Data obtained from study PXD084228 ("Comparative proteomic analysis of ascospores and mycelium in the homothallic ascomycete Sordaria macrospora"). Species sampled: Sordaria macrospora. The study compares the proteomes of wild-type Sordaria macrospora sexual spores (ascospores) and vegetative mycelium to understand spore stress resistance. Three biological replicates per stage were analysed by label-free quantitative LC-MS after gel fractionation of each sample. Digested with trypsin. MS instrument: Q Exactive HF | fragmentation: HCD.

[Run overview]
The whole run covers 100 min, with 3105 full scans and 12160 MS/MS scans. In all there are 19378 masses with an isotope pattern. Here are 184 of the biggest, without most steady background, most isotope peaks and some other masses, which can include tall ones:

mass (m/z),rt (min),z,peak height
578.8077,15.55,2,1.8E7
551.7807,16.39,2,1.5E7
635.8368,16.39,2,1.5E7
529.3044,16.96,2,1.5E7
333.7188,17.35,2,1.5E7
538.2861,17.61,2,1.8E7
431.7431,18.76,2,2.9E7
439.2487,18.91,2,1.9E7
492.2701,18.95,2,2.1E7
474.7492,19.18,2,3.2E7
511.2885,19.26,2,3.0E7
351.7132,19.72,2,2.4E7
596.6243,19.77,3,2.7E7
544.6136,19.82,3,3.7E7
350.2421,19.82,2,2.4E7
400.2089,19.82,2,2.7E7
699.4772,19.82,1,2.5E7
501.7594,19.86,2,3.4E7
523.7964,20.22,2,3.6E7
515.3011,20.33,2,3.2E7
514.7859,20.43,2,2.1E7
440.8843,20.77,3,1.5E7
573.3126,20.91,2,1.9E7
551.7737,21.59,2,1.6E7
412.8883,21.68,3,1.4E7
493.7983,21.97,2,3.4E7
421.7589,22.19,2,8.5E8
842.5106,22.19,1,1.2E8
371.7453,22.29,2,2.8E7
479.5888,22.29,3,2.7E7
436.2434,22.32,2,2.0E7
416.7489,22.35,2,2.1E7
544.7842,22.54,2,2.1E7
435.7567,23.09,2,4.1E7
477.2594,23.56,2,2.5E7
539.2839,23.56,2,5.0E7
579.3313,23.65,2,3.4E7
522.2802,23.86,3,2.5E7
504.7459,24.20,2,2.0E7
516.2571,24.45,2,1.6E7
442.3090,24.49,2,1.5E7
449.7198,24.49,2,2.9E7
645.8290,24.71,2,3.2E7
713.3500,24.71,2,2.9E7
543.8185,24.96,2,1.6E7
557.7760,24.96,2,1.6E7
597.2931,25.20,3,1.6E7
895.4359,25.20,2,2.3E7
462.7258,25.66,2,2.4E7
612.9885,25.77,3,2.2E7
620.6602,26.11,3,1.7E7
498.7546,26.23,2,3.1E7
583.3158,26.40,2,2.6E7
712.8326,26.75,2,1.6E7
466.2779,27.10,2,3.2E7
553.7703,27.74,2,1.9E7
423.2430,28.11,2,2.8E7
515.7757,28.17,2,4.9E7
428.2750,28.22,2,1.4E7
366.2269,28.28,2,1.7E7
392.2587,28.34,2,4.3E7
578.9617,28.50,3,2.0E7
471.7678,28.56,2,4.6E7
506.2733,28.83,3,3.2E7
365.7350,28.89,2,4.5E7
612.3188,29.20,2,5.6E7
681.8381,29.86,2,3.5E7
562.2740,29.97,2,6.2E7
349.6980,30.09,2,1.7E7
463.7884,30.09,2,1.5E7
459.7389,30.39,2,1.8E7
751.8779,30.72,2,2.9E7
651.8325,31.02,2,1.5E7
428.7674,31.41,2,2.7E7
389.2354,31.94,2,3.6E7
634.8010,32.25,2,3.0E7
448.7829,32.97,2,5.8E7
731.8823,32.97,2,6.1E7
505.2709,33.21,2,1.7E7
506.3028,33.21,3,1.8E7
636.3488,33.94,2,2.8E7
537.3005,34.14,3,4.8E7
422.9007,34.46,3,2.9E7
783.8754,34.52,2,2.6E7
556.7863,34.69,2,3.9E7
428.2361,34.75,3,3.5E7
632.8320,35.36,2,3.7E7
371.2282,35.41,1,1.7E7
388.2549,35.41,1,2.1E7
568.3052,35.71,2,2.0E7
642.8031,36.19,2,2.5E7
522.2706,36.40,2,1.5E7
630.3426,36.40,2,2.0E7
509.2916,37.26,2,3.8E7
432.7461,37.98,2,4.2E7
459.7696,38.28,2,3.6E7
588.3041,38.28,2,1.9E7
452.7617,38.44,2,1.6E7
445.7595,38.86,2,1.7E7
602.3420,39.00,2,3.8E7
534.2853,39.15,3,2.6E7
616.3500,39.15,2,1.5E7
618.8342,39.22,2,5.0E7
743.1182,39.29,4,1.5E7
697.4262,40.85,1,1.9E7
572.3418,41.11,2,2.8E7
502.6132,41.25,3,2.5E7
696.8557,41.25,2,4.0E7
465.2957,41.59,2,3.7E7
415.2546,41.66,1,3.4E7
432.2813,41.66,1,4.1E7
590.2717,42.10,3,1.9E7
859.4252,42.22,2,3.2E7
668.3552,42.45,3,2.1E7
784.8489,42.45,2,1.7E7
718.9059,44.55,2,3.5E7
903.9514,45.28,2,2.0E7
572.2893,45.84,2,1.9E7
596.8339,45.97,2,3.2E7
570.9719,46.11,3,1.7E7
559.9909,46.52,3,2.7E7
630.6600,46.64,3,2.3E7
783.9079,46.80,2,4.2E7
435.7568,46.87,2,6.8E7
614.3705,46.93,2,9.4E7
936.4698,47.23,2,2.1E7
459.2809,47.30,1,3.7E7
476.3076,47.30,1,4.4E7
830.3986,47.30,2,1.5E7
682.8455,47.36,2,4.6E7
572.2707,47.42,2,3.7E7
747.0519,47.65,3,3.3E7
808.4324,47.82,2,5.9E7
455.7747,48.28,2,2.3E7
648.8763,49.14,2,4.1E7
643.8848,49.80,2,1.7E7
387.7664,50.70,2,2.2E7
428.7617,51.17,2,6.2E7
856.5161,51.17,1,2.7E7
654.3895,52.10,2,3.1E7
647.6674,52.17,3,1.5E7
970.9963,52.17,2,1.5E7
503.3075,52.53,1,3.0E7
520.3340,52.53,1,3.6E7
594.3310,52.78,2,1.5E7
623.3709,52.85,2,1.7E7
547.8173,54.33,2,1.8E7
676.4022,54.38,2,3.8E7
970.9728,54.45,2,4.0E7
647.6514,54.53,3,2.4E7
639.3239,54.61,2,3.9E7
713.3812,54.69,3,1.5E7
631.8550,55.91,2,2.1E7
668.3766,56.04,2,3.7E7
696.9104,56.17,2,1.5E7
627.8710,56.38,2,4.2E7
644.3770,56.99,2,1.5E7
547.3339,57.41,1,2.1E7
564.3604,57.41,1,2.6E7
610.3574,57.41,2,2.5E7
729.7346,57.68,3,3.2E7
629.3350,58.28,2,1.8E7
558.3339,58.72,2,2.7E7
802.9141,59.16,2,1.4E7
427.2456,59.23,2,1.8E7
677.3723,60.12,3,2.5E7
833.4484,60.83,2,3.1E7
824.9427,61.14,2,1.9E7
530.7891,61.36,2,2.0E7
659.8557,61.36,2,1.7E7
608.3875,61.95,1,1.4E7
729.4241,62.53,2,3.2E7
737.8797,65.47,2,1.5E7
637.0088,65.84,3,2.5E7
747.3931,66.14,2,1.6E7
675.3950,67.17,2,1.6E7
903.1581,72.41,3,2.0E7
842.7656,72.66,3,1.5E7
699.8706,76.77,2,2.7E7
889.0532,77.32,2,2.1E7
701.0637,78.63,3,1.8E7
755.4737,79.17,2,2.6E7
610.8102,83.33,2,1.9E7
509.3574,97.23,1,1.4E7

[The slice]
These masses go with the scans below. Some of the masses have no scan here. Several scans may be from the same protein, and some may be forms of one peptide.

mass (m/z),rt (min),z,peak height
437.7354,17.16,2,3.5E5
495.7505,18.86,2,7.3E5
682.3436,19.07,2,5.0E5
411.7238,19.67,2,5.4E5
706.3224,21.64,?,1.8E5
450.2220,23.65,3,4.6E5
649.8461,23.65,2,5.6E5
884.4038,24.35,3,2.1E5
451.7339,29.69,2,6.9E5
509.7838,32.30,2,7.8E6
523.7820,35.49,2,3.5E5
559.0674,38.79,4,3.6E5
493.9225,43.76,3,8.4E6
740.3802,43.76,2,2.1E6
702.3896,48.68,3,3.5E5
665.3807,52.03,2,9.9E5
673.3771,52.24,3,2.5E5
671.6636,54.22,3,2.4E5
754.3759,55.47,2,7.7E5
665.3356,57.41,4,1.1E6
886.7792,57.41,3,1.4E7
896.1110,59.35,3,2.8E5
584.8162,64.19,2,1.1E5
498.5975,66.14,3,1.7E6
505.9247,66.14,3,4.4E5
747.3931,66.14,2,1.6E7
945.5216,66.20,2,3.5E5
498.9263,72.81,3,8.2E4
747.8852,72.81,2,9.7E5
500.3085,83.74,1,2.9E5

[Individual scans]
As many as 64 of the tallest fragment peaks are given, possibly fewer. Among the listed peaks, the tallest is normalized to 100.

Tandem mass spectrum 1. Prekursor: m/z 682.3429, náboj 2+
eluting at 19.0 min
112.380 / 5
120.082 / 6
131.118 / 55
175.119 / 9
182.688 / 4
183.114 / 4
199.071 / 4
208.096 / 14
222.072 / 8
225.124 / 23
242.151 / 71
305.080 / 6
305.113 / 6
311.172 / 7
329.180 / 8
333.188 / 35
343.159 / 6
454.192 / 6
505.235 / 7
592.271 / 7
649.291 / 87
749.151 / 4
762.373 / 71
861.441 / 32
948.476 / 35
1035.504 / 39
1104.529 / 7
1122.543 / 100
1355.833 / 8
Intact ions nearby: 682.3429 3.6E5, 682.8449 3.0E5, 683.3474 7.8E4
Leading candidate: LQSSSVLGSGDASR (prob. 99%)
From: Protein transport protein BOS1 (SMACR_05632, A0A8S8ZN08)
Annotated peaks: y1+ at 175.12; y3+ at 333.19; y5+ at 505.24; y6+ at 592.27; y7+ at 649.29; y8+ at 762.37; y9+ at 861.44; y10+ at 948.48; y11+ at 1035.50; y12+ at 1122.54; b2+ at 242.15; b3+ at 329.18; y12-H2O+ at 1104.53; b2-NH3+ at 225.12; b3-H2O+ at 311.17

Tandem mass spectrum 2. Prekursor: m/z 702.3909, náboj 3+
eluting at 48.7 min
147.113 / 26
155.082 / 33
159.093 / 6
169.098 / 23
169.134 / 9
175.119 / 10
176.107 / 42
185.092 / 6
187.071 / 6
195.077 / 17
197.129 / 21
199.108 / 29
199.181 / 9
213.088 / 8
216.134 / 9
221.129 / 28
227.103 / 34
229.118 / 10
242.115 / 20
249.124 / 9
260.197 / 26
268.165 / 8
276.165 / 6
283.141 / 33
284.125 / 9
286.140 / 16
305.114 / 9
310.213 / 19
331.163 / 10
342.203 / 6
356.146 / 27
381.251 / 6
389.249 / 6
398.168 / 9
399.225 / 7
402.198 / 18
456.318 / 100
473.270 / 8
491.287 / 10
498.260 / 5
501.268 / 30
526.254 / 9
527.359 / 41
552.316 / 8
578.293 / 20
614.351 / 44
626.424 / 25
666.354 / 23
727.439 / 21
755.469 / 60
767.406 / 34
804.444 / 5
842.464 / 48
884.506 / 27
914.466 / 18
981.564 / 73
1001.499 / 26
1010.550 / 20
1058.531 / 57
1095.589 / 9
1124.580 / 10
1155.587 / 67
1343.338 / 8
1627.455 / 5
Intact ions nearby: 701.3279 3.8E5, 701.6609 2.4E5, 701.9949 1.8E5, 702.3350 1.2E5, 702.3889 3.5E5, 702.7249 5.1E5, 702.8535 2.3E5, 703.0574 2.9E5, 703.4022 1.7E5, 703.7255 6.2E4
Leading candidate: SKDAVIIDPANPEEVAPVLK (prob. 99%)
From: hydroxyacylglutathione hydrolase (SMACR_02597, A0A8S9A722)
Annotated peaks: y1+ at 147.11; y2+ at 260.20; y4+ at 456.32; y5+ at 527.36; y6+ at 626.42; y7+ at 755.47; y8+ at 884.51; y9+ at 981.56; y9++ at 491.29; y10+ at 1095.59; b2+ at 216.13; b3+ at 331.16; b4+ at 402.20; b5+ at 501.27; b6+ at 614.35; b7+ at 727.44; b8+ at 842.46; b10+ at 1010.55; b11+ at 1124.58; b2-NH3+ at 199.11; b18-H2O++ at 914.47; a5+ at 473.27; PA internal at 169.10; PV-CO internal at 169.13; DP-CO internal at 185.09; DA internal at 187.07; PV internal at 197.13; DP internal at 213.09; PE internal at 227.10; ID internal at 229.12; VAP internal at 268.17; PAN internal at 283.14; DPA internal at 284.13; DAV internal at 286.14; PVL internal at 310.21; IID internal at 342.20; PEE internal at 356.15; APVL internal at 381.25; DPAN internal at 398.17; DAVI internal at 399.23; PEEVA internal at 526.25

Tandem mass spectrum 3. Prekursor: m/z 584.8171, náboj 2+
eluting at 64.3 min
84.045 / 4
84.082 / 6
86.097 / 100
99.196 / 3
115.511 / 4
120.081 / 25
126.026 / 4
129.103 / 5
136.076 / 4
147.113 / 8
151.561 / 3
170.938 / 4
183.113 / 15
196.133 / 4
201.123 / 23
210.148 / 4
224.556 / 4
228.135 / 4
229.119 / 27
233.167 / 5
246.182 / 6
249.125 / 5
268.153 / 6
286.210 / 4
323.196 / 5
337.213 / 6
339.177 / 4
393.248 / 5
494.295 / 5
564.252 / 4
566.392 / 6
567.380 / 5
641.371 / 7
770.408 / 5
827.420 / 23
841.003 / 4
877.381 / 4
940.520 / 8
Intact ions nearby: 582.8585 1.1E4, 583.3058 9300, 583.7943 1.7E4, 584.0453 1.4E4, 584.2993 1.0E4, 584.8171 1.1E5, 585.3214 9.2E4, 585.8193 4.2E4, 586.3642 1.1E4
Leading candidate: LDLGEFTFVK (prob. 99%)
From: 5'-deoxynucleotidase (SMACR_01136, A0A8S8ZU13)
Annotated peaks: y1+ at 147.11; y2+ at 246.18; y3+ at 393.25; y4+ at 494.30; y5+ at 641.37; y6+ at 770.41; y7+ at 827.42; y8+ at 940.52; b2+ at 229.12; y1-H2O+ at 129.10; a2+ at 201.12; FT internal at 249.13; immonium E-H2O at 84.05; immonium K-NH3 at 84.08; immonium L/I at 86.10; immonium F at 120.08

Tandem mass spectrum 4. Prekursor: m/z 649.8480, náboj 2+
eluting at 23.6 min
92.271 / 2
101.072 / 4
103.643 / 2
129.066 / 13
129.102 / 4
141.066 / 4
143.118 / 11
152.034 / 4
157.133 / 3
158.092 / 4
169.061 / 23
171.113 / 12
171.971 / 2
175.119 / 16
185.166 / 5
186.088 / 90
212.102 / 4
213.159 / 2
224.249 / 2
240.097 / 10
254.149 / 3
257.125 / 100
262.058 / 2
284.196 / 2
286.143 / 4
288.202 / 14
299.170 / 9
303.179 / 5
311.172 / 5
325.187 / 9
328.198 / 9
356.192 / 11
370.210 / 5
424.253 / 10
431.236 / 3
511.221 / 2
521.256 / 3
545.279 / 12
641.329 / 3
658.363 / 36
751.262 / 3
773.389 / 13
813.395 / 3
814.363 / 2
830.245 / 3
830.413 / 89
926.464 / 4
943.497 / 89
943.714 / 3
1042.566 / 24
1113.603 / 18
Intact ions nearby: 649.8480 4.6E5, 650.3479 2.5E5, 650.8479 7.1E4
Leading candidate: GQAVLGDLNQQR (prob. 99%)
From: Protein transport protein BOS1 (SMACR_05632, A0A8S8ZN08)
Annotated peaks: y1+ at 175.12; y2+ at 303.18; y3+ at 431.24; y4+ at 545.28; y5+ at 658.36; y6+ at 773.39; y7+ at 830.41; y8+ at 943.50; y9+ at 1042.57; y10+ at 1113.60; b2+ at 186.09; b3+ at 257.13; b4+ at 356.19; b7+ at 641.33; y8-NH3+ at 926.46; b2-NH3+ at 169.06; b3-NH3+ at 240.10; a2+ at 158.09; a4+ at 328.20; AV-CO internal at 143.12; AV internal at 171.11; VL-CO internal at 185.17; VL internal at 213.16; AVL internal at 284.20; QAV internal at 299.17; immonium Q at 101.07

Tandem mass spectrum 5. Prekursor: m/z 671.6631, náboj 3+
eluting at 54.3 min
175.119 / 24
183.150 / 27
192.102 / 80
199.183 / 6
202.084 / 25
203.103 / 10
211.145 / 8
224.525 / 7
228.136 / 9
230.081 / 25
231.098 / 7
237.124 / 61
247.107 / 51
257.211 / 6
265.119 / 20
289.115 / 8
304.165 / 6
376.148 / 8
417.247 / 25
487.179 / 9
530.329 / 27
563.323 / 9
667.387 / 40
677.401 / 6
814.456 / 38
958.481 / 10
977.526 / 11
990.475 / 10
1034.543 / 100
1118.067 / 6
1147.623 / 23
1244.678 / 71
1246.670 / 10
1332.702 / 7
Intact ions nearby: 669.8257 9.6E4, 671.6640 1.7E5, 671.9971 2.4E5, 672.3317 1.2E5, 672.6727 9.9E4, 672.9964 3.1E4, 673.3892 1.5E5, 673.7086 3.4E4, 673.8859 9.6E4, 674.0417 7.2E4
Leading candidate: YTESSNSPIGYFHLLER (prob. 99%)
From: 5'-deoxynucleotidase (SMACR_01136, A0A8S8ZU13)
Annotated peaks: y1+ at 175.12; y2+ at 304.17; y3+ at 417.25; y4+ at 530.33; y5+ at 667.39; y6+ at 814.46; y7+ at 977.53; y8+ at 1034.54; y9+ at 1147.62; y10+ at 1244.68; b2+ at 265.12; b2-H2O+ at 247.11; b3-H2O+ at 376.15; a2+ at 237.12; PI-CO internal at 183.15; SN internal at 202.08; TE-CO internal at 203.10; PI internal at 211.15; TE internal at 231.10; SSN internal at 289.12

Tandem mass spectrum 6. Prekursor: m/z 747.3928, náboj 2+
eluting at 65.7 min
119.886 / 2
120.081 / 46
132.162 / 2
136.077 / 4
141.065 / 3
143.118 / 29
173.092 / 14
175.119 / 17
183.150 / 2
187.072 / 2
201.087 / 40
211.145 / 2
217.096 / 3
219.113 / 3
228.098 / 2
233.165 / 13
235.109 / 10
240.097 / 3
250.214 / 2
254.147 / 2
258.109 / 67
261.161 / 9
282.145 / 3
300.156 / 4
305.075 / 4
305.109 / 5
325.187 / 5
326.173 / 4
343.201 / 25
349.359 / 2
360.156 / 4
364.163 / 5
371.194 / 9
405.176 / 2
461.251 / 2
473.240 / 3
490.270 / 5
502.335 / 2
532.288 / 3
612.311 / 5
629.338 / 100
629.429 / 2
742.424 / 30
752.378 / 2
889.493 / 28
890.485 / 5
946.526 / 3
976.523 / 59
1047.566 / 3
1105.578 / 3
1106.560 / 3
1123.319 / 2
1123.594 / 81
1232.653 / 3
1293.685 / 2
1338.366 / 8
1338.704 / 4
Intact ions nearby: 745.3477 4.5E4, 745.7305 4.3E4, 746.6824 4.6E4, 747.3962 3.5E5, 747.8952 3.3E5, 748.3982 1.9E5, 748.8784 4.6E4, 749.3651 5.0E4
Leading candidate: AEGIFSFLPATNAR (prob. 99%)
From: Mitochondrial outer membrane protein porin (SMACR_05582, A0A8S8ZFN7)
Annotated peaks: y1+ at 175.12; y4+ at 461.25; y5+ at 532.29; y6+ at 629.34; y7+ at 742.42; y8+ at 889.49; y9+ at 976.52; y10+ at 1123.59; b2+ at 201.09; b3+ at 258.11; b4+ at 371.19; y6-NH3+ at 612.31; y10-H2O+ at 1105.58; y10-NH3+ at 1106.56; b3-H2O+ at 240.10; a2+ at 173.09; a4+ at 343.20; LP-CO internal at 183.15; EG internal at 187.07; LP internal at 211.15; FS-H2O internal at 217.10; IF-CO internal at 233.17; FS internal at 235.11; IF internal at 261.16; EGI-H2O internal at 282.15; EGI internal at 300.16; immonium F at 120.08

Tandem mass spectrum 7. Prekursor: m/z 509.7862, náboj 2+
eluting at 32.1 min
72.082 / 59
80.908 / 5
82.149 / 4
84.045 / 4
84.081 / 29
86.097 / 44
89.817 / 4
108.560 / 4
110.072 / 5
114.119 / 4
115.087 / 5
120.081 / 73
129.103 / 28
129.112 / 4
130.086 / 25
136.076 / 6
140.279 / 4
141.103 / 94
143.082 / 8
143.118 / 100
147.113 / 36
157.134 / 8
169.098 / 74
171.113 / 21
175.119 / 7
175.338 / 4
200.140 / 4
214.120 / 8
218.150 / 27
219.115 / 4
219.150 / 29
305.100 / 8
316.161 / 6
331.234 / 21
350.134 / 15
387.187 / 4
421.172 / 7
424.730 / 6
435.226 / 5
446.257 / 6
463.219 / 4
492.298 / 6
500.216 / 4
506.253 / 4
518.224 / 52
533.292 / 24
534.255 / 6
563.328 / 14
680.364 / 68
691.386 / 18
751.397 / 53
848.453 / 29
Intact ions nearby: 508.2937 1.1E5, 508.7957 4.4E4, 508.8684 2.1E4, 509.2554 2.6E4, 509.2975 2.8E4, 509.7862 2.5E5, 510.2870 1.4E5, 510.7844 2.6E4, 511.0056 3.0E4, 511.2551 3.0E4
Leading candidate: AVPAFSDIAK (prob. 99%)
From: Mitochondrial outer membrane protein porin (SMACR_05582, A0A8S8ZFN7)
Annotated peaks: y1+ at 147.11; y2+ at 218.15; y3+ at 331.23; y4+ at 446.26; y5+ at 533.29; y6+ at 680.36; y7+ at 751.40; y8+ at 848.45; y8++ at 424.73; b2+ at 171.11; y1-H2O+ at 129.10; y1-NH3+ at 130.09; y2-H2O+ at 200.14; a2+ at 143.12; PA-CO internal at 141.10; PA internal at 169.10; AF internal at 219.12; FSD internal at 350.13; SDIA internal at 387.19; AFSD internal at 421.17; FSDI internal at 463.22; PAFSD internal at 518.22; immonium V at 72.08; immonium K-NH3 at 84.08; immonium L/I at 86.10; immonium F at 120.08

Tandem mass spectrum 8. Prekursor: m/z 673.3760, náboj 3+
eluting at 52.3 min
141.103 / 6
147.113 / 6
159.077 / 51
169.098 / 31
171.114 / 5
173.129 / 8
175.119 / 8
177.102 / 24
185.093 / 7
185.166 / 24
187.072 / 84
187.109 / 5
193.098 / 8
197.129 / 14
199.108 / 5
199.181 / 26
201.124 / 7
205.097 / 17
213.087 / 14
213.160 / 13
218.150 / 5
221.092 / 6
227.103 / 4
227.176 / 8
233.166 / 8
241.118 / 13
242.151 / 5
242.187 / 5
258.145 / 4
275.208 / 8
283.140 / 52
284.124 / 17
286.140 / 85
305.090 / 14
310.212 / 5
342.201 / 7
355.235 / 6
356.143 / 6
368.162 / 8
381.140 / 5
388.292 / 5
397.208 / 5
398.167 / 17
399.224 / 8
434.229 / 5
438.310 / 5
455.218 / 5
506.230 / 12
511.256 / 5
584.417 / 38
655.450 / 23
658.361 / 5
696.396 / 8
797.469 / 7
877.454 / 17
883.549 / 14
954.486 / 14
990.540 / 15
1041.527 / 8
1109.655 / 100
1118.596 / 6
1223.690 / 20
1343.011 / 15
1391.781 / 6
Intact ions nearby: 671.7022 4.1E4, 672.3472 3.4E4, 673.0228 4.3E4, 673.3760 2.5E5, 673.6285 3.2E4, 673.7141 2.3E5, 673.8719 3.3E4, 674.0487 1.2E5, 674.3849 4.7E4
Leading candidate: DAVIIDPANPEEVAPVLKK (prob. 99%)
From: hydroxyacylglutathione hydrolase (SMACR_02597, A0A8S9A722)
Annotated peaks: y1+ at 147.11; y2+ at 275.21; y3+ at 388.29; y5+ at 584.42; y6+ at 655.45; y8+ at 883.55; y10+ at 1109.66; y11+ at 1223.69; y13+ at 1391.78; y13++ at 696.40; b2+ at 187.07; b3+ at 286.14; b4+ at 399.22; a2+ at 159.08; a3+ at 258.15; PA-CO internal at 141.10; PA internal at 169.10; AV internal at 171.11; DP-CO internal at 185.09; VI-CO internal at 185.17; PV internal at 197.13; PE-CO internal at 199.11; II-CO internal at 199.18; DP internal at 213.09; VI internal at 213.16; PE internal at 227.10; II internal at 227.18; LK internal at 242.19; PAN internal at 283.14; DPA internal at 284.12; PVL internal at 310.21; IID internal at 342.20; IDPA internal at 397.21; DPAN internal at 398.17; PVLK internal at 438.31

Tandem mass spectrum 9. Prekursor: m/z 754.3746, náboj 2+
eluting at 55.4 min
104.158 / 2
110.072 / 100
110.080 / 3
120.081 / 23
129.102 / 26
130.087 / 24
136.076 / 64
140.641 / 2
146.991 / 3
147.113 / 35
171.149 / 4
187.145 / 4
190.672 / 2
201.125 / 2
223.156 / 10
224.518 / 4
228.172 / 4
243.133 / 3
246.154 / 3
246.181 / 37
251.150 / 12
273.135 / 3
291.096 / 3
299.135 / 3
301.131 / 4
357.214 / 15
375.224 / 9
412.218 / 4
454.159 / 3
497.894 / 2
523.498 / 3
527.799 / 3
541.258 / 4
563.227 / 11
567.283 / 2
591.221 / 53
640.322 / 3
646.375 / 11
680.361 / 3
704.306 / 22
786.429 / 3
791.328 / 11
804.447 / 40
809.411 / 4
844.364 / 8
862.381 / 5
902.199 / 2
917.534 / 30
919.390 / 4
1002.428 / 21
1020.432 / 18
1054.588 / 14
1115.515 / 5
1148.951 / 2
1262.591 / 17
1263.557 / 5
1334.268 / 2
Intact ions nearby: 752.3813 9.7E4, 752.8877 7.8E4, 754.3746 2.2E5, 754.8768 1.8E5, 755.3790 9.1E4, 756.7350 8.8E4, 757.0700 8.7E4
Leading candidate: [+27.9949]-DFYHLSAGTIEVK (prob. 85%) / other (prob. 15%)
From: Mitochondrial outer membrane protein porin (SMACR_05582, A0A8S8ZFN7)
Annotated peaks: y1+ at 147.11; y2+ at 246.18; y3+ at 375.22; y6+ at 646.38; y8+ at 804.45; y9+ at 917.53; y10+ at 1054.59; y10++ at 527.80; b2+ at 291.10; b3+ at 454.16; b4+ at 591.22; b5+ at 704.31; b6+ at 791.33; b7+ at 862.38; b8+ at 919.39; b9+ at 1020.43; b11+ at 1262.59; y1-H2O+ at 129.10; y1-NH3+ at 130.09; y2-H2O+ at 228.17; y3-H2O+ at 357.21; y8-H2O+ at 786.43; b7-H2O+ at 844.36; b9-H2O+ at 1002.43; b10-H2O+ at 1115.52; a4+ at 563.23; LS internal at 201.13; HL-CO internal at 223.16; IE internal at 243.13; HL internal at 251.15; YH-CO internal at 273.14; YH internal at 301.13; immonium H at 110.07; immonium F at 120.08; immonium Y at 136.08

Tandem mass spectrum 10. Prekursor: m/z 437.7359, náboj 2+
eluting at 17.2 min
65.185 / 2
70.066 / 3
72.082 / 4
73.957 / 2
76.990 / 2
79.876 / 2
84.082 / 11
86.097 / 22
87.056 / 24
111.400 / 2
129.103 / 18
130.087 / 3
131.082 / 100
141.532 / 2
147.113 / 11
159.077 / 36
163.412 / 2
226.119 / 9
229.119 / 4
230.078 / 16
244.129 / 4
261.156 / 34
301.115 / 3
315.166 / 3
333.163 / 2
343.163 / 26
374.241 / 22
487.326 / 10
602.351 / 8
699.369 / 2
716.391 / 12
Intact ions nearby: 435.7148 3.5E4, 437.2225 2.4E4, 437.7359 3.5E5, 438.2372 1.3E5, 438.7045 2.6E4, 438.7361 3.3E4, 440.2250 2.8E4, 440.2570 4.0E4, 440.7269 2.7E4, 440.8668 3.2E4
Leading candidate: SANDLLNK (prob. 99%)
From: Mitochondrial outer membrane protein porin (SMACR_05582, A0A8S8ZFN7)
Annotated peaks: y1+ at 147.11; y2+ at 261.16; y3+ at 374.24; y4+ at 487.33; y5+ at 602.35; y6+ at 716.39; b2+ at 159.08; y1-H2O+ at 129.10; y1-NH3+ at 130.09; y2-NH3+ at 244.13; y6-NH3+ at 699.37; a2+ at 131.08; DL internal at 229.12; ND internal at 230.08; AND internal at 301.12; NDL internal at 343.16; immonium K-NH3 at 84.08; immonium L/I at 86.10; immonium N at 87.06

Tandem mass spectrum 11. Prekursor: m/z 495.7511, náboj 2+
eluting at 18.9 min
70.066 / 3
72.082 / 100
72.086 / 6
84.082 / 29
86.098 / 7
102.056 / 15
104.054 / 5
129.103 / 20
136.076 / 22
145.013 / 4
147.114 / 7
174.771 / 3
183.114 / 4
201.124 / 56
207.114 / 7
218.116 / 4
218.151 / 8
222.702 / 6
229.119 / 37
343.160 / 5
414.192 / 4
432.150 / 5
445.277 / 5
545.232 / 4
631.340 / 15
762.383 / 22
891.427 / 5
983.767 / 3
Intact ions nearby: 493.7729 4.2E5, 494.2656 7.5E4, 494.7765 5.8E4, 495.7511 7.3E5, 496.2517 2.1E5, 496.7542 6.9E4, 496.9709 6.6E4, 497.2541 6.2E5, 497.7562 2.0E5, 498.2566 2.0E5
Leading candidate: VEMADNLAK (prob. 99%)
From: Mitochondrial outer membrane protein porin (SMACR_05582, A0A8S8ZFN7)
Annotated peaks: y1+ at 147.11; y2+ at 218.15; y4+ at 445.28; y6+ at 631.34; y7+ at 762.38; y8+ at 891.43; b2+ at 229.12; y1-H2O+ at 129.10; a2+ at 201.12; DNL internal at 343.16; immonium V at 72.08; immonium K-NH3 at 84.08; immonium L/I at 86.10; immonium E at 102.06; immonium M at 104.05

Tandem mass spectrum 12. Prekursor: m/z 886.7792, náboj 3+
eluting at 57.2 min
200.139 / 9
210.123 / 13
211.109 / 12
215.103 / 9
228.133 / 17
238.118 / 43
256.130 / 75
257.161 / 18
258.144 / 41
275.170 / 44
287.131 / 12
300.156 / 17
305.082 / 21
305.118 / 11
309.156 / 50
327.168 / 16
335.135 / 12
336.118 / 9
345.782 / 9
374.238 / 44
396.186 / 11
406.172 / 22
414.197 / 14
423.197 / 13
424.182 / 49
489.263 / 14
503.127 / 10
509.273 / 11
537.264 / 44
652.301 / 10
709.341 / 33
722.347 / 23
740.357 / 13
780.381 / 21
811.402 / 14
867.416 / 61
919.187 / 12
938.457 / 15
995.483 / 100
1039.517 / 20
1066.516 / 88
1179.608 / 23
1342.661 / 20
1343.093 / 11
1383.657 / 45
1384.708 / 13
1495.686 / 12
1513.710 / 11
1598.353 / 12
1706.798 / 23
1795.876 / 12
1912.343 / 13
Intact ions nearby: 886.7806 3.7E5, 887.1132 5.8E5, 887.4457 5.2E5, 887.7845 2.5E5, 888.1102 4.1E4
Leading candidate: GPTANIDAIVGHEGFLAGASAGYDVQK (prob. 99%)
From: Mitochondrial outer membrane protein porin (SMACR_05582, A0A8S8ZFN7)
Annotated peaks: y2+ at 275.17; y3+ at 374.24; y4+ at 489.26; y6+ at 709.34; y7+ at 780.38; y8+ at 867.42; y9+ at 938.46; y10+ at 995.48; y11+ at 1066.52; y12+ at 1179.61; y17+ at 1706.80; b3+ at 256.13; b4+ at 327.17; b8+ at 740.36; y2-H2O+ at 257.16; y2-NH3+ at 258.14; y15-NH3+ at 1495.69; b3-H2O+ at 238.12; b4-H2O+ at 309.16; b5-H2O+ at 423.20; b5-NH3+ at 424.18; b6-NH3+ at 537.26; b7-NH3+ at 652.30; b8-H2O+ at 722.35; a3+ at 228.13; DV internal at 215.10; IDA internal at 300.16; GYD internal at 336.12; ANID internal at 414.20

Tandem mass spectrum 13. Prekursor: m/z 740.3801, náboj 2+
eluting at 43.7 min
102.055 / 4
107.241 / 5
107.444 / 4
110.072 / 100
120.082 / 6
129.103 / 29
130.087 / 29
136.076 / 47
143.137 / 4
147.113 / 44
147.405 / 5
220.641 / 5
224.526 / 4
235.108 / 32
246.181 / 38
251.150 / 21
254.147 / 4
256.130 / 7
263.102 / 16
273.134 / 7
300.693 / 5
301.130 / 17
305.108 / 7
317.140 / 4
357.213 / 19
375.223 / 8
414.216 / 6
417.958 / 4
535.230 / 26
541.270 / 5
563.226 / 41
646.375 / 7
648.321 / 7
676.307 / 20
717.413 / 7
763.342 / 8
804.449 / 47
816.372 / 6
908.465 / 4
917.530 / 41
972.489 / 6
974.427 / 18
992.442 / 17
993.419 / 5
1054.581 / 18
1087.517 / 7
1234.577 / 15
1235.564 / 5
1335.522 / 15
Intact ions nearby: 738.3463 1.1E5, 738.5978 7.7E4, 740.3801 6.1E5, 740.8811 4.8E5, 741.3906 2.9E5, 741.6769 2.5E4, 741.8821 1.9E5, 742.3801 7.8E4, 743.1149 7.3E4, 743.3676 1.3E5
Relative to scan 9, the neutral mass is about 27.99 Da lighter. Recurring here: that scan's y1+, y2+, y3+, y6+, y8+, y9+ and y10+. Shifted by that mass: scan 9's b2+ to 263.10, b4+ to 563.23, b5+ to 676.31, b6+ to 763.34, b9+ to 992.44.
Leading candidate: DFYHLSAGTIEVK (prob. 99%)
From: Mitochondrial outer membrane protein porin (SMACR_05582, A0A8S8ZFN7)
Annotated peaks: y1+ at 147.11; y2+ at 246.18; y3+ at 375.22; y6+ at 646.38; y7+ at 717.41; y8+ at 804.45; y9+ at 917.53; y10+ at 1054.58; b2+ at 263.10; b4+ at 563.23; b5+ at 676.31; b6+ at 763.34; b9+ at 992.44; b11+ at 1234.58; y1-H2O+ at 129.10; y1-NH3+ at 130.09; y3-H2O+ at 357.21; b7-H2O+ at 816.37; b9-H2O+ at 974.43; b10-H2O+ at 1087.52; a2+ at 235.11; a4+ at 535.23; HL internal at 251.15; YH-CO internal at 273.13; YH internal at 301.13; YHL internal at 414.22; immonium E at 102.06; immonium H at 110.07; immonium F at 120.08; immonium Y at 136.08

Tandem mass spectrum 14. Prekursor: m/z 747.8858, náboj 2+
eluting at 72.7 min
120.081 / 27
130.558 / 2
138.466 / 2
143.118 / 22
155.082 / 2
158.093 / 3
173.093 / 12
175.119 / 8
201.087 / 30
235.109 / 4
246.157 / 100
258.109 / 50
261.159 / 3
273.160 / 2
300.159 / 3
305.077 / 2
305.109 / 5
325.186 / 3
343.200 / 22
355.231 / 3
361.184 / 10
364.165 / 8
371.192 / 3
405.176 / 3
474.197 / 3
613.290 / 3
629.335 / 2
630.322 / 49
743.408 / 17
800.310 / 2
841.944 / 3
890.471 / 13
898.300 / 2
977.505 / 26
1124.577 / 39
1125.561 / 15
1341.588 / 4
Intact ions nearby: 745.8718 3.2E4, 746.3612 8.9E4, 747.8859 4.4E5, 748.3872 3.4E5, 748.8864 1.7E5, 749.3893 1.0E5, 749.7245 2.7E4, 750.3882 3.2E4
Compared with scan 6, this peptide measures about 0.99 Da heavier. The peaks in common include scan 6's b2+, b3+, b4+ and y1+. Shifted by that mass: scan 6's y6+ to 630.32, y7+ to 743.41, y8+ to 890.47, y9+ to 977.51, y10+ to 1124.58.
Leading candidate: AEGIFSFLPATN[+0.9840]AR (prob. 99%)
From: Mitochondrial outer membrane protein porin (SMACR_05582, A0A8S8ZFN7)
Annotated peaks: y1+ at 175.12; y2+ at 246.16; y3+ at 361.18; y6+ at 630.32; y7+ at 743.41; y8+ at 890.47; y9+ at 977.51; y10+ at 1124.58; b2+ at 201.09; b3+ at 258.11; b4+ at 371.19; y1-NH3+ at 158.09; y6-NH3+ at 613.29; a2+ at 173.09; a4+ at 343.20; FS internal at 235.11; IF internal at 261.16; immonium F at 120.08

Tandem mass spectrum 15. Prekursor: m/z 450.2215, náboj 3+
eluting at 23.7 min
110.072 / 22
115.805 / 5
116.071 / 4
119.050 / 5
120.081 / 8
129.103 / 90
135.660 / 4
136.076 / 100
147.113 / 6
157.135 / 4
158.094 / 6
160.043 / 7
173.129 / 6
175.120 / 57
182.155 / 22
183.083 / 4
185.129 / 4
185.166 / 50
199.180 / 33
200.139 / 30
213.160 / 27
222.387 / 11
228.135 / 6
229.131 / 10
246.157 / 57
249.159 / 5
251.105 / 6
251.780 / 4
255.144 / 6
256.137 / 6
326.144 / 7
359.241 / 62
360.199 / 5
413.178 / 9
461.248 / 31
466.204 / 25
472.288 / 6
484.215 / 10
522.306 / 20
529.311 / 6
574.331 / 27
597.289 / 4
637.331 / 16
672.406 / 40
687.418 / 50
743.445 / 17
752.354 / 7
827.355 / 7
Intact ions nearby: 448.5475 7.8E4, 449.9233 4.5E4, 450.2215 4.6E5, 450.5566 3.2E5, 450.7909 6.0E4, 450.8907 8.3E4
Leading candidate: STHSALDDYIAR (prob. 99%)
From: Protein transport protein BOS1 (SMACR_05632, A0A8S8ZN08)
Annotated peaks: y1+ at 175.12; y2+ at 246.16; y3+ at 359.24; y4+ at 522.31; y5+ at 637.33; y6+ at 752.35; b3+ at 326.14; b4+ at 413.18; b5+ at 484.22; b6+ at 597.29; b8+ at 827.36; y1-NH3+ at 158.09; y2-NH3+ at 229.13; b5-H2O+ at 466.20; AL-CO internal at 157.14; AL internal at 185.13; immonium H at 110.07; immonium Y at 136.08
Probably mixed in: VIIITGGAR [z=2] - b2+ at 213.16; y4+ at 360.20; y5+ at 461.25; y6+ at 574.33; y7+ at 687.42

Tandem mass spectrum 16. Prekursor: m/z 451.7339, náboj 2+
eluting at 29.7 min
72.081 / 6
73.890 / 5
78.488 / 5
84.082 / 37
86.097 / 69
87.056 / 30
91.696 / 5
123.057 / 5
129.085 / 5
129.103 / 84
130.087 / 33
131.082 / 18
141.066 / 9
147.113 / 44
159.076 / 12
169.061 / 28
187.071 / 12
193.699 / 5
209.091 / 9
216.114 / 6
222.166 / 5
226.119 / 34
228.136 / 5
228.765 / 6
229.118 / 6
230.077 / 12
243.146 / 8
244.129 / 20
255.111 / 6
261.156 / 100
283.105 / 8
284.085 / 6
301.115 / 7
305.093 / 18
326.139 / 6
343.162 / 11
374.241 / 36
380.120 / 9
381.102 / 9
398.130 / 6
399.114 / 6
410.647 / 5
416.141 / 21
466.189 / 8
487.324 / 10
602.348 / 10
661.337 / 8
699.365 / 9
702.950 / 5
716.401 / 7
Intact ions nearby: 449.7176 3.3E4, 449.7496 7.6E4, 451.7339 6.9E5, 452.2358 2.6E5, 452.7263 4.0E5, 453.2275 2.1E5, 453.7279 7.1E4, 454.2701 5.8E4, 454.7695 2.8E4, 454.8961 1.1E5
Against scan 10, the neutral mass is about 28.00 Da heavier. The peaks in common include that scan's y1+, y2+, y3+, y4+, y5+ and y6+. Moved by the same mass: scan 10's b2+ to 187.07.
Leading candidate: [+27.9949]-SANDLLNK (prob. 85%) / other (prob. 15%)
From: Mitochondrial outer membrane protein porin (SMACR_05582, A0A8S8ZFN7)
Annotated peaks: y1+ at 147.11; y2+ at 261.16; y3+ at 374.24; y4+ at 487.32; y5+ at 602.35; y6+ at 716.40; b2+ at 187.07; b3+ at 301.12; b4+ at 416.14; y1-H2O+ at 129.10; y1-NH3+ at 130.09; y2-H2O+ at 243.15; y2-NH3+ at 244.13; y6-NH3+ at 699.37; b2-H2O+ at 169.06; b3-H2O+ at 283.11; b3-NH3+ at 284.09; b4-H2O+ at 398.13; b4-NH3+ at 399.11; a2+ at 159.08; LN internal at 228.14; DL internal at 229.12; ND internal at 230.08; NDL internal at 343.16; immonium K-NH3 at 84.08; immonium L/I at 86.10; immonium N at 87.06

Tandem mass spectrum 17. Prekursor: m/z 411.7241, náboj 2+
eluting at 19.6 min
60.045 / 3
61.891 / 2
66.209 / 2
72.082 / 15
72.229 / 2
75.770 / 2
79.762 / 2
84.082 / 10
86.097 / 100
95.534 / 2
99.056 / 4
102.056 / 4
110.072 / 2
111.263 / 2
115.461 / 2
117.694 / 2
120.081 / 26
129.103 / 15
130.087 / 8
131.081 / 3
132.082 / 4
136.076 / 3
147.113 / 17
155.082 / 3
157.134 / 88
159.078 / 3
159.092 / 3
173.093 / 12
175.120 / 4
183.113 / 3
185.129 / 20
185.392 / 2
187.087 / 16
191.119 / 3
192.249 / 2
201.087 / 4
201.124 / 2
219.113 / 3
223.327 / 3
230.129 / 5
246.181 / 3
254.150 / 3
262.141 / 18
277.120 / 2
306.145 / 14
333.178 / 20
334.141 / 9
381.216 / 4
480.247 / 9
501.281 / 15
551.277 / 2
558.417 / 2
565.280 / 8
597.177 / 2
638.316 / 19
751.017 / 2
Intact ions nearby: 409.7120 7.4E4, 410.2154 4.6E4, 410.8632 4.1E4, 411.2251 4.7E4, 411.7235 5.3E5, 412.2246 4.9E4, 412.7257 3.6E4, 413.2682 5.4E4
Leading candidate: ALSAFADK (prob. 99%)
From: hydroxyacylglutathione hydrolase (SMACR_02597, A0A8S9A722)
Annotated peaks: y1+ at 147.11; y2+ at 262.14; y3+ at 333.18; y4+ at 480.25; y6+ at 638.32; b2+ at 185.13; y1-H2O+ at 129.10; y1-NH3+ at 130.09; b3-H2O+ at 254.15; a2+ at 157.13; SA-CO internal at 131.08; SA internal at 159.08; LS-H2O internal at 183.11; AF-CO internal at 191.12; LS internal at 201.12; AF internal at 219.11; SAF internal at 306.15; FAD internal at 334.14; immonium S at 60.05; immonium K-NH3 at 84.08; immonium L/I at 86.10; immonium F at 120.08

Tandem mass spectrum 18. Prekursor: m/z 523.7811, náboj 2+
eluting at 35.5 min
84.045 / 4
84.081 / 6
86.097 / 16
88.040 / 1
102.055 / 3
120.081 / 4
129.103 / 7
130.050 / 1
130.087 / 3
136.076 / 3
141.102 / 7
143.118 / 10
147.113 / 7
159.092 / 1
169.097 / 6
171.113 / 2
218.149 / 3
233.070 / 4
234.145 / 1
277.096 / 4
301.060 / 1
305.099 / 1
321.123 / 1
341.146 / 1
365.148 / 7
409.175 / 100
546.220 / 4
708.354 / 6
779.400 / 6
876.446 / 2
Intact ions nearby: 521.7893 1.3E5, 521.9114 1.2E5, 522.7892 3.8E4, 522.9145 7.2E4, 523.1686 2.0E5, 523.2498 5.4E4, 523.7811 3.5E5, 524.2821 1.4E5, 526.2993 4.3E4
Relative to scan 7, this peptide measures about 27.99 Da heavier. Shared peaks include that scan's b2+, y1+ and y2+. Shifted by that mass: that scan's y6+ to 708.35, y7+ to 779.40, y8+ to 876.45.
Leading candidate: AVPAFS[+27.9949]DIAK (prob. 85%) / other (prob. 15%)
From: Mitochondrial outer membrane protein porin (SMACR_05582, A0A8S8ZFN7)
Annotated peaks: y1+ at 147.11; y2+ at 218.15; y6+ at 708.35; y7+ at 779.40; y8+ at 876.45; b2+ at 171.11; y1-H2O+ at 129.10; y1-NH3+ at 130.09; a2+ at 143.12; PAFS[+27.9949]D internal at 546.22; immonium K-NH3 at 84.08; immonium L/I at 86.10; immonium D at 88.04; immonium F at 120.08

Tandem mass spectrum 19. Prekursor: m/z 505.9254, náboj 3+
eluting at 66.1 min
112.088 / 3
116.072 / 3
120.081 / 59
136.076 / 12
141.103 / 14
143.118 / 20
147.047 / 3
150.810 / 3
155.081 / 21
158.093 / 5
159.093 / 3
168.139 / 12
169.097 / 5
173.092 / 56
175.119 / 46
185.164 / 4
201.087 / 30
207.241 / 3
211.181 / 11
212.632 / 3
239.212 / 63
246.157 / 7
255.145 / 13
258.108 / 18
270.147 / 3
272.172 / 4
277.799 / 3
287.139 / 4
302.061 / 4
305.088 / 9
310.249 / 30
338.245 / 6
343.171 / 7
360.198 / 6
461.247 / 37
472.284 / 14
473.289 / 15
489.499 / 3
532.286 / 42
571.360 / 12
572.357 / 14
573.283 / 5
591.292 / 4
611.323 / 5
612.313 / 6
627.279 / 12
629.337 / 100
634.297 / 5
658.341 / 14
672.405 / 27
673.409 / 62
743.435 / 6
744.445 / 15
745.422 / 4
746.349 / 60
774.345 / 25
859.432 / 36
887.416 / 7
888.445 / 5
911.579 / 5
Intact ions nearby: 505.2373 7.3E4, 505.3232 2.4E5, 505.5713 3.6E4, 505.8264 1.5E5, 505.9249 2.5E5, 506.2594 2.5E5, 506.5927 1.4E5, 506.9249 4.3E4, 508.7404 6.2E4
Leading candidate: unknown

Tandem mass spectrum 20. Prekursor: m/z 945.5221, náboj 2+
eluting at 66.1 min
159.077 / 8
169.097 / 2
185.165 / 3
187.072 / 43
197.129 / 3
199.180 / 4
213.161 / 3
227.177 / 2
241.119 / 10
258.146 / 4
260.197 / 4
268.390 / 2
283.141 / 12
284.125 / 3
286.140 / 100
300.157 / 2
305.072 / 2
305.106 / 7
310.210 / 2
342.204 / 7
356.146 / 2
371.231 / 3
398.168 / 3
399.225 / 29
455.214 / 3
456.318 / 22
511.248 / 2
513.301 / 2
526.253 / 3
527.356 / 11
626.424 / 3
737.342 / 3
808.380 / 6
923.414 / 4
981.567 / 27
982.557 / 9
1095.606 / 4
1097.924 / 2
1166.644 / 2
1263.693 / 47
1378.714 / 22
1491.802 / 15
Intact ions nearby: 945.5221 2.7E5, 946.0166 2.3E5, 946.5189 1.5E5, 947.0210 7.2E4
Against scan 8, this peptide measures about 128.08 Da lighter. Shared peaks include that scan's b2+, b3+ and b4+. Moved by the same mass: that scan's y10+ to 981.57 (y9+ here), y11+ to 1095.61 (y10+ here), y13+ to 1263.69 (y12+ here).
Leading candidate: DAVIIDPANPEEVAPVLK (prob. 99%)
From: hydroxyacylglutathione hydrolase (SMACR_02597, A0A8S9A722)
Annotated peaks: y2+ at 260.20; y4+ at 456.32; y5+ at 527.36; y6+ at 626.42; y9+ at 981.57; y10+ at 1095.61; y11+ at 1166.64; y12+ at 1263.69; y13+ at 1378.71; y14+ at 1491.80; b2+ at 187.07; b3+ at 286.14; b4+ at 399.23; a2+ at 159.08; a3+ at 258.15; a4+ at 371.23; PA internal at 169.10; VI-CO internal at 185.17; PV internal at 197.13; II-CO internal at 199.18; VI internal at 213.16; II internal at 227.18; PAN internal at 283.14; DPA internal at 284.13; EVA internal at 300.16; IID internal at 342.20; PEE internal at 356.15; DPAN internal at 398.17; PEEV internal at 455.21; PEEVA internal at 526.25

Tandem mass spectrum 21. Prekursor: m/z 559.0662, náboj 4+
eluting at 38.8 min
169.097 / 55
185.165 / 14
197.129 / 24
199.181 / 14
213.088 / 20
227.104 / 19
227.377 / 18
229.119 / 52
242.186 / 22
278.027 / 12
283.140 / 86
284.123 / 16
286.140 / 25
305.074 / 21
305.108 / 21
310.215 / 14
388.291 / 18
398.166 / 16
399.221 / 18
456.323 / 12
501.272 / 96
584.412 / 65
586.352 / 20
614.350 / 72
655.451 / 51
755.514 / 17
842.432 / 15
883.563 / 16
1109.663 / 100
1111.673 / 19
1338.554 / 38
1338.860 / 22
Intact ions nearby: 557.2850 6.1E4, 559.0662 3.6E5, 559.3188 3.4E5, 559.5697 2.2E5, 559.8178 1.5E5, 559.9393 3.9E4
Compared with scan 2, this peptide measures about 128.08 Da heavier. Recurring here: scan 2's b5+ and b6+. Moved by the same mass: scan 2's y2+ to 388.29 (y3+ here), y4+ to 584.41 (y5+ here), y5+ to 655.45 (y6+ here), y7+ to 883.56 (y8+ here), y9+ to 1109.66 (y10+ here).
Leading candidate: SKDAVIIDPANPEEVAPVLKK (prob. 90%)
From: hydroxyacylglutathione hydrolase (SMACR_02597, A0A8S9A722)
Annotated peaks: y3+ at 388.29; y5+ at 584.41; y6+ at 655.45; y8+ at 883.56; y10+ at 1109.66; b5+ at 501.27; b6+ at 614.35; a6+ at 586.35; PA internal at 169.10; PV internal at 197.13; DP internal at 213.09; PE internal at 227.10; ID internal at 229.12; LK internal at 242.19; PAN internal at 283.14; DPA internal at 284.12; DAV internal at 286.14; PVL internal at 310.22; DPAN internal at 398.17

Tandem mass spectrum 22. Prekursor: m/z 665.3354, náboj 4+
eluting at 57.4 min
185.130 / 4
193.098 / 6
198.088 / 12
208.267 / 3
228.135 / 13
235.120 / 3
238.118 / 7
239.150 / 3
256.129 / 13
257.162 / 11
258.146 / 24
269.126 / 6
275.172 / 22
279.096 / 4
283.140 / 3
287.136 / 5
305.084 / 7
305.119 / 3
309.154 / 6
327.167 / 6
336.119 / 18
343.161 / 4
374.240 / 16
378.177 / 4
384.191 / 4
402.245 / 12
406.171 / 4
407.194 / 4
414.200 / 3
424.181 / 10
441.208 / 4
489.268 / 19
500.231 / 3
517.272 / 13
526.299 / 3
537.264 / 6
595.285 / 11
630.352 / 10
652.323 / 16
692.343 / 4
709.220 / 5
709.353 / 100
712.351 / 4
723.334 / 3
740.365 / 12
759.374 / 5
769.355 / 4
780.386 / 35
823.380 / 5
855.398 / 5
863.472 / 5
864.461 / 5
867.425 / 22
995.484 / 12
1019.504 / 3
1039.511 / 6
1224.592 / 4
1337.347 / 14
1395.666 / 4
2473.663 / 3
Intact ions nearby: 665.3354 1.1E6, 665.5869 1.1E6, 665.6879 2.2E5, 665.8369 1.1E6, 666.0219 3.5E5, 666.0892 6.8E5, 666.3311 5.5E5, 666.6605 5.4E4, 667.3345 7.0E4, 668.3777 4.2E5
Same neutral mass as scan 12, at another charge and at about the same time. Shared peaks include that scan's b8+, y2+, y3+, y4+, y6+, y7+, y8+ and y10+.
Leading candidate: GPTANIDAIVGHEGFLAGASAGYDVQK (prob. 99%)
From: Mitochondrial outer membrane protein porin (SMACR_05582, A0A8S8ZFN7)
Annotated peaks: y2+ at 275.17; y3+ at 374.24; y4+ at 489.27; y5+ at 652.32; y6+ at 709.35; y7+ at 780.39; y8+ at 867.43; y10+ at 995.48; y14++ at 692.34; b3+ at 256.13; b4+ at 327.17; b5+ at 441.21; b8+ at 740.37; y2-H2O+ at 257.16; y2-NH3+ at 258.15; b3-H2O+ at 238.12; b4-H2O+ at 309.15; b5-NH3+ at 424.18; b6-NH3+ at 537.26; b8-NH3+ at 723.33; a3+ at 228.14; AI internal at 185.13; TAN-H2O internal at 269.13; YD internal at 279.10; TAN internal at 287.14; GYD internal at 336.12; NID internal at 343.16; PTAN internal at 384.19; ANID internal at 414.20

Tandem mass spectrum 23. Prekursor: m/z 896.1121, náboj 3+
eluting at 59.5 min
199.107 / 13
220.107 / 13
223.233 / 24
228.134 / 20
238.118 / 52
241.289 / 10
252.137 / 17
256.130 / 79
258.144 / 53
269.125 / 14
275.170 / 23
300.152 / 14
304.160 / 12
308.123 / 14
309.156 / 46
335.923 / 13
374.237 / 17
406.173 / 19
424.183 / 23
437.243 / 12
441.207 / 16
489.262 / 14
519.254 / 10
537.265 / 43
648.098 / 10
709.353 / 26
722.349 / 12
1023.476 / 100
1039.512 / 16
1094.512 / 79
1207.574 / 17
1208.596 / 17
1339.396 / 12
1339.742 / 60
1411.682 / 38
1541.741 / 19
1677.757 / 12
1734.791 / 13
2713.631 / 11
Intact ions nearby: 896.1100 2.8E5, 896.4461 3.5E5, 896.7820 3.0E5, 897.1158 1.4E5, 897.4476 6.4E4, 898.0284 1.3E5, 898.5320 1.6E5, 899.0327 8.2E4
Leading candidate: GPTANIDAIVGHEGFLAGAS[+27.9949]AGYDVQK (prob. 35%) / other (prob. 65%)
From: Mitochondrial outer membrane protein porin (SMACR_05582, A0A8S8ZFN7), if the peptide is right
Annotated peaks: y2+ at 275.17; y3+ at 374.24; y4+ at 489.26; y6+ at 709.35; y10+ at 1023.48; y11+ at 1094.51; y12+ at 1207.57; y14+ at 1411.68; y16+ at 1677.76; y17+ at 1734.79; b3+ at 256.13; b5+ at 441.21; y2-NH3+ at 258.14; b3-H2O+ at 238.12; b4-H2O+ at 309.16; b5-NH3+ at 424.18; b6-NH3+ at 537.27; b8-H2O+ at 722.35; a3+ at 228.13; PT internal at 199.11; IDA internal at 300.15

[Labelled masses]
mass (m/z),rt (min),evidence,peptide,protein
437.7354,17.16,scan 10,SANDLLNK,Mitochondrial outer membrane protein porin (A0A8S8ZFN7)
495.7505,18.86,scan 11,VEMADNLAK,Mitochondrial outer membrane protein porin (A0A8S8ZFN7)
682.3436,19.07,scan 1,LQSSSVLGSGDASR,Protein transport protein BOS1 (A0A8S8ZN08)
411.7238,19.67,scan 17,ALSAFADK,hydroxyacylglutathione hydrolase (A0A8S9A722)
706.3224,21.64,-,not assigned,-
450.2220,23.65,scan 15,STHSALDDYIAR,Protein transport protein BOS1 (A0A8S8ZN08)
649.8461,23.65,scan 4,GQAVLGDLNQQR,Protein transport protein BOS1 (A0A8S8ZN08)
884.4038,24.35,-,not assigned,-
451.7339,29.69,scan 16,[+27.9949]-SANDLLNK,Mitochondrial outer membrane protein porin (A0A8S8ZFN7)
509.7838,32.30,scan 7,AVPAFSDIAK,Mitochondrial outer membrane protein porin (A0A8S8ZFN7)
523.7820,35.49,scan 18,AVPAFS[+27.9949]DIAK,Mitochondrial outer membrane protein porin (A0A8S8ZFN7)
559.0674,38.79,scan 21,SKDAVIIDPANPEEVAPVLKK,hydroxyacylglutathione hydrolase (A0A8S9A722)
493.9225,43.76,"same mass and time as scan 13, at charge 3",DFYHLSAGTIEVK,Mitochondrial outer membrane protein porin (A0A8S8ZFN7)
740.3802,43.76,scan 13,DFYHLSAGTIEVK,Mitochondrial outer membrane protein porin (A0A8S8ZFN7)
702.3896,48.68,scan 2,SKDAVIIDPANPEEVAPVLK,hydroxyacylglutathione hydrolase (A0A8S9A722)
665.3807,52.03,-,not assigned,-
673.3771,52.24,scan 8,DAVIIDPANPEEVAPVLKK,hydroxyacylglutathione hydrolase (A0A8S9A722)
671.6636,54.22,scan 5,YTESSNSPIGYFHLLER,5'-deoxynucleotidase (A0A8S8ZU13)
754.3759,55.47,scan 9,[+27.9949]-DFYHLSAGTIEVK,Mitochondrial outer membrane protein porin (A0A8S8ZFN7)
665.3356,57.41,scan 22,GPTANIDAIVGHEGFLAGASAGYDVQK,Mitochondrial outer membrane protein porin (A0A8S8ZFN7)
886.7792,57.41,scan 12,GPTANIDAIVGHEGFLAGASAGYDVQK,Mitochondrial outer membrane protein porin (A0A8S8ZFN7)
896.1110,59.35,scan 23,GPTANIDAIVGHEGFLAGAS[+27.9949]AGYDVQK (only a guess),"Mitochondrial outer membrane protein porin (A0A8S8ZFN7), if the peptide is right"
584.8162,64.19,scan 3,LDLGEFTFVK,5'-deoxynucleotidase (A0A8S8ZU13)
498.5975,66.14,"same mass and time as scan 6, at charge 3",AEGIFSFLPATNAR,Mitochondrial outer membrane protein porin (A0A8S8ZFN7)
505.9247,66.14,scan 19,not assigned,-
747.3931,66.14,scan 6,AEGIFSFLPATNAR,Mitochondrial outer membrane protein porin (A0A8S8ZFN7)
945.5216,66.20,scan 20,DAVIIDPANPEEVAPVLK,hydroxyacylglutathione hydrolase (A0A8S9A722)
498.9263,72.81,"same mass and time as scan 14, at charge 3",AEGIFSFLPATN[+0.9840]AR,Mitochondrial outer membrane protein porin (A0A8S8ZFN7)
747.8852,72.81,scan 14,AEGIFSFLPATN[+0.9840]AR,Mitochondrial outer membrane protein porin (A0A8S8ZFN7)
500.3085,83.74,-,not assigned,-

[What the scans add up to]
- Scans 1, 4 and 15: 3 peptides of Protein transport protein BOS1 (SMACR_05632, A0A8S8ZN08). These scans cover residues 160-173 and 186-209 of its 266 residues.
- Scans 2, 8, 17, 20 and 21: 5 peptides of hydroxyacylglutathione hydrolase (SMACR_02597, A0A8S9A722). These scans cover residues 50-70 and 224-231 of its 282 residues.
- Scans 3 and 5: 2 peptides of 5'-deoxynucleotidase (SMACR_01136, A0A8S8ZU13). These scans cover residues 46-62 and 206-215 of its 273 residues.
- Scans 6, 7, 9, 10, 11, 12, 13, 14, 16, 18 and 22: 6 peptides of Mitochondrial outer membrane protein porin (SMACR_05582, A0A8S8ZFN7). These scans cover residues 2-32, 84-92, 96-109 and 133-159 of its 283 residues. Scan 23 may belong here too.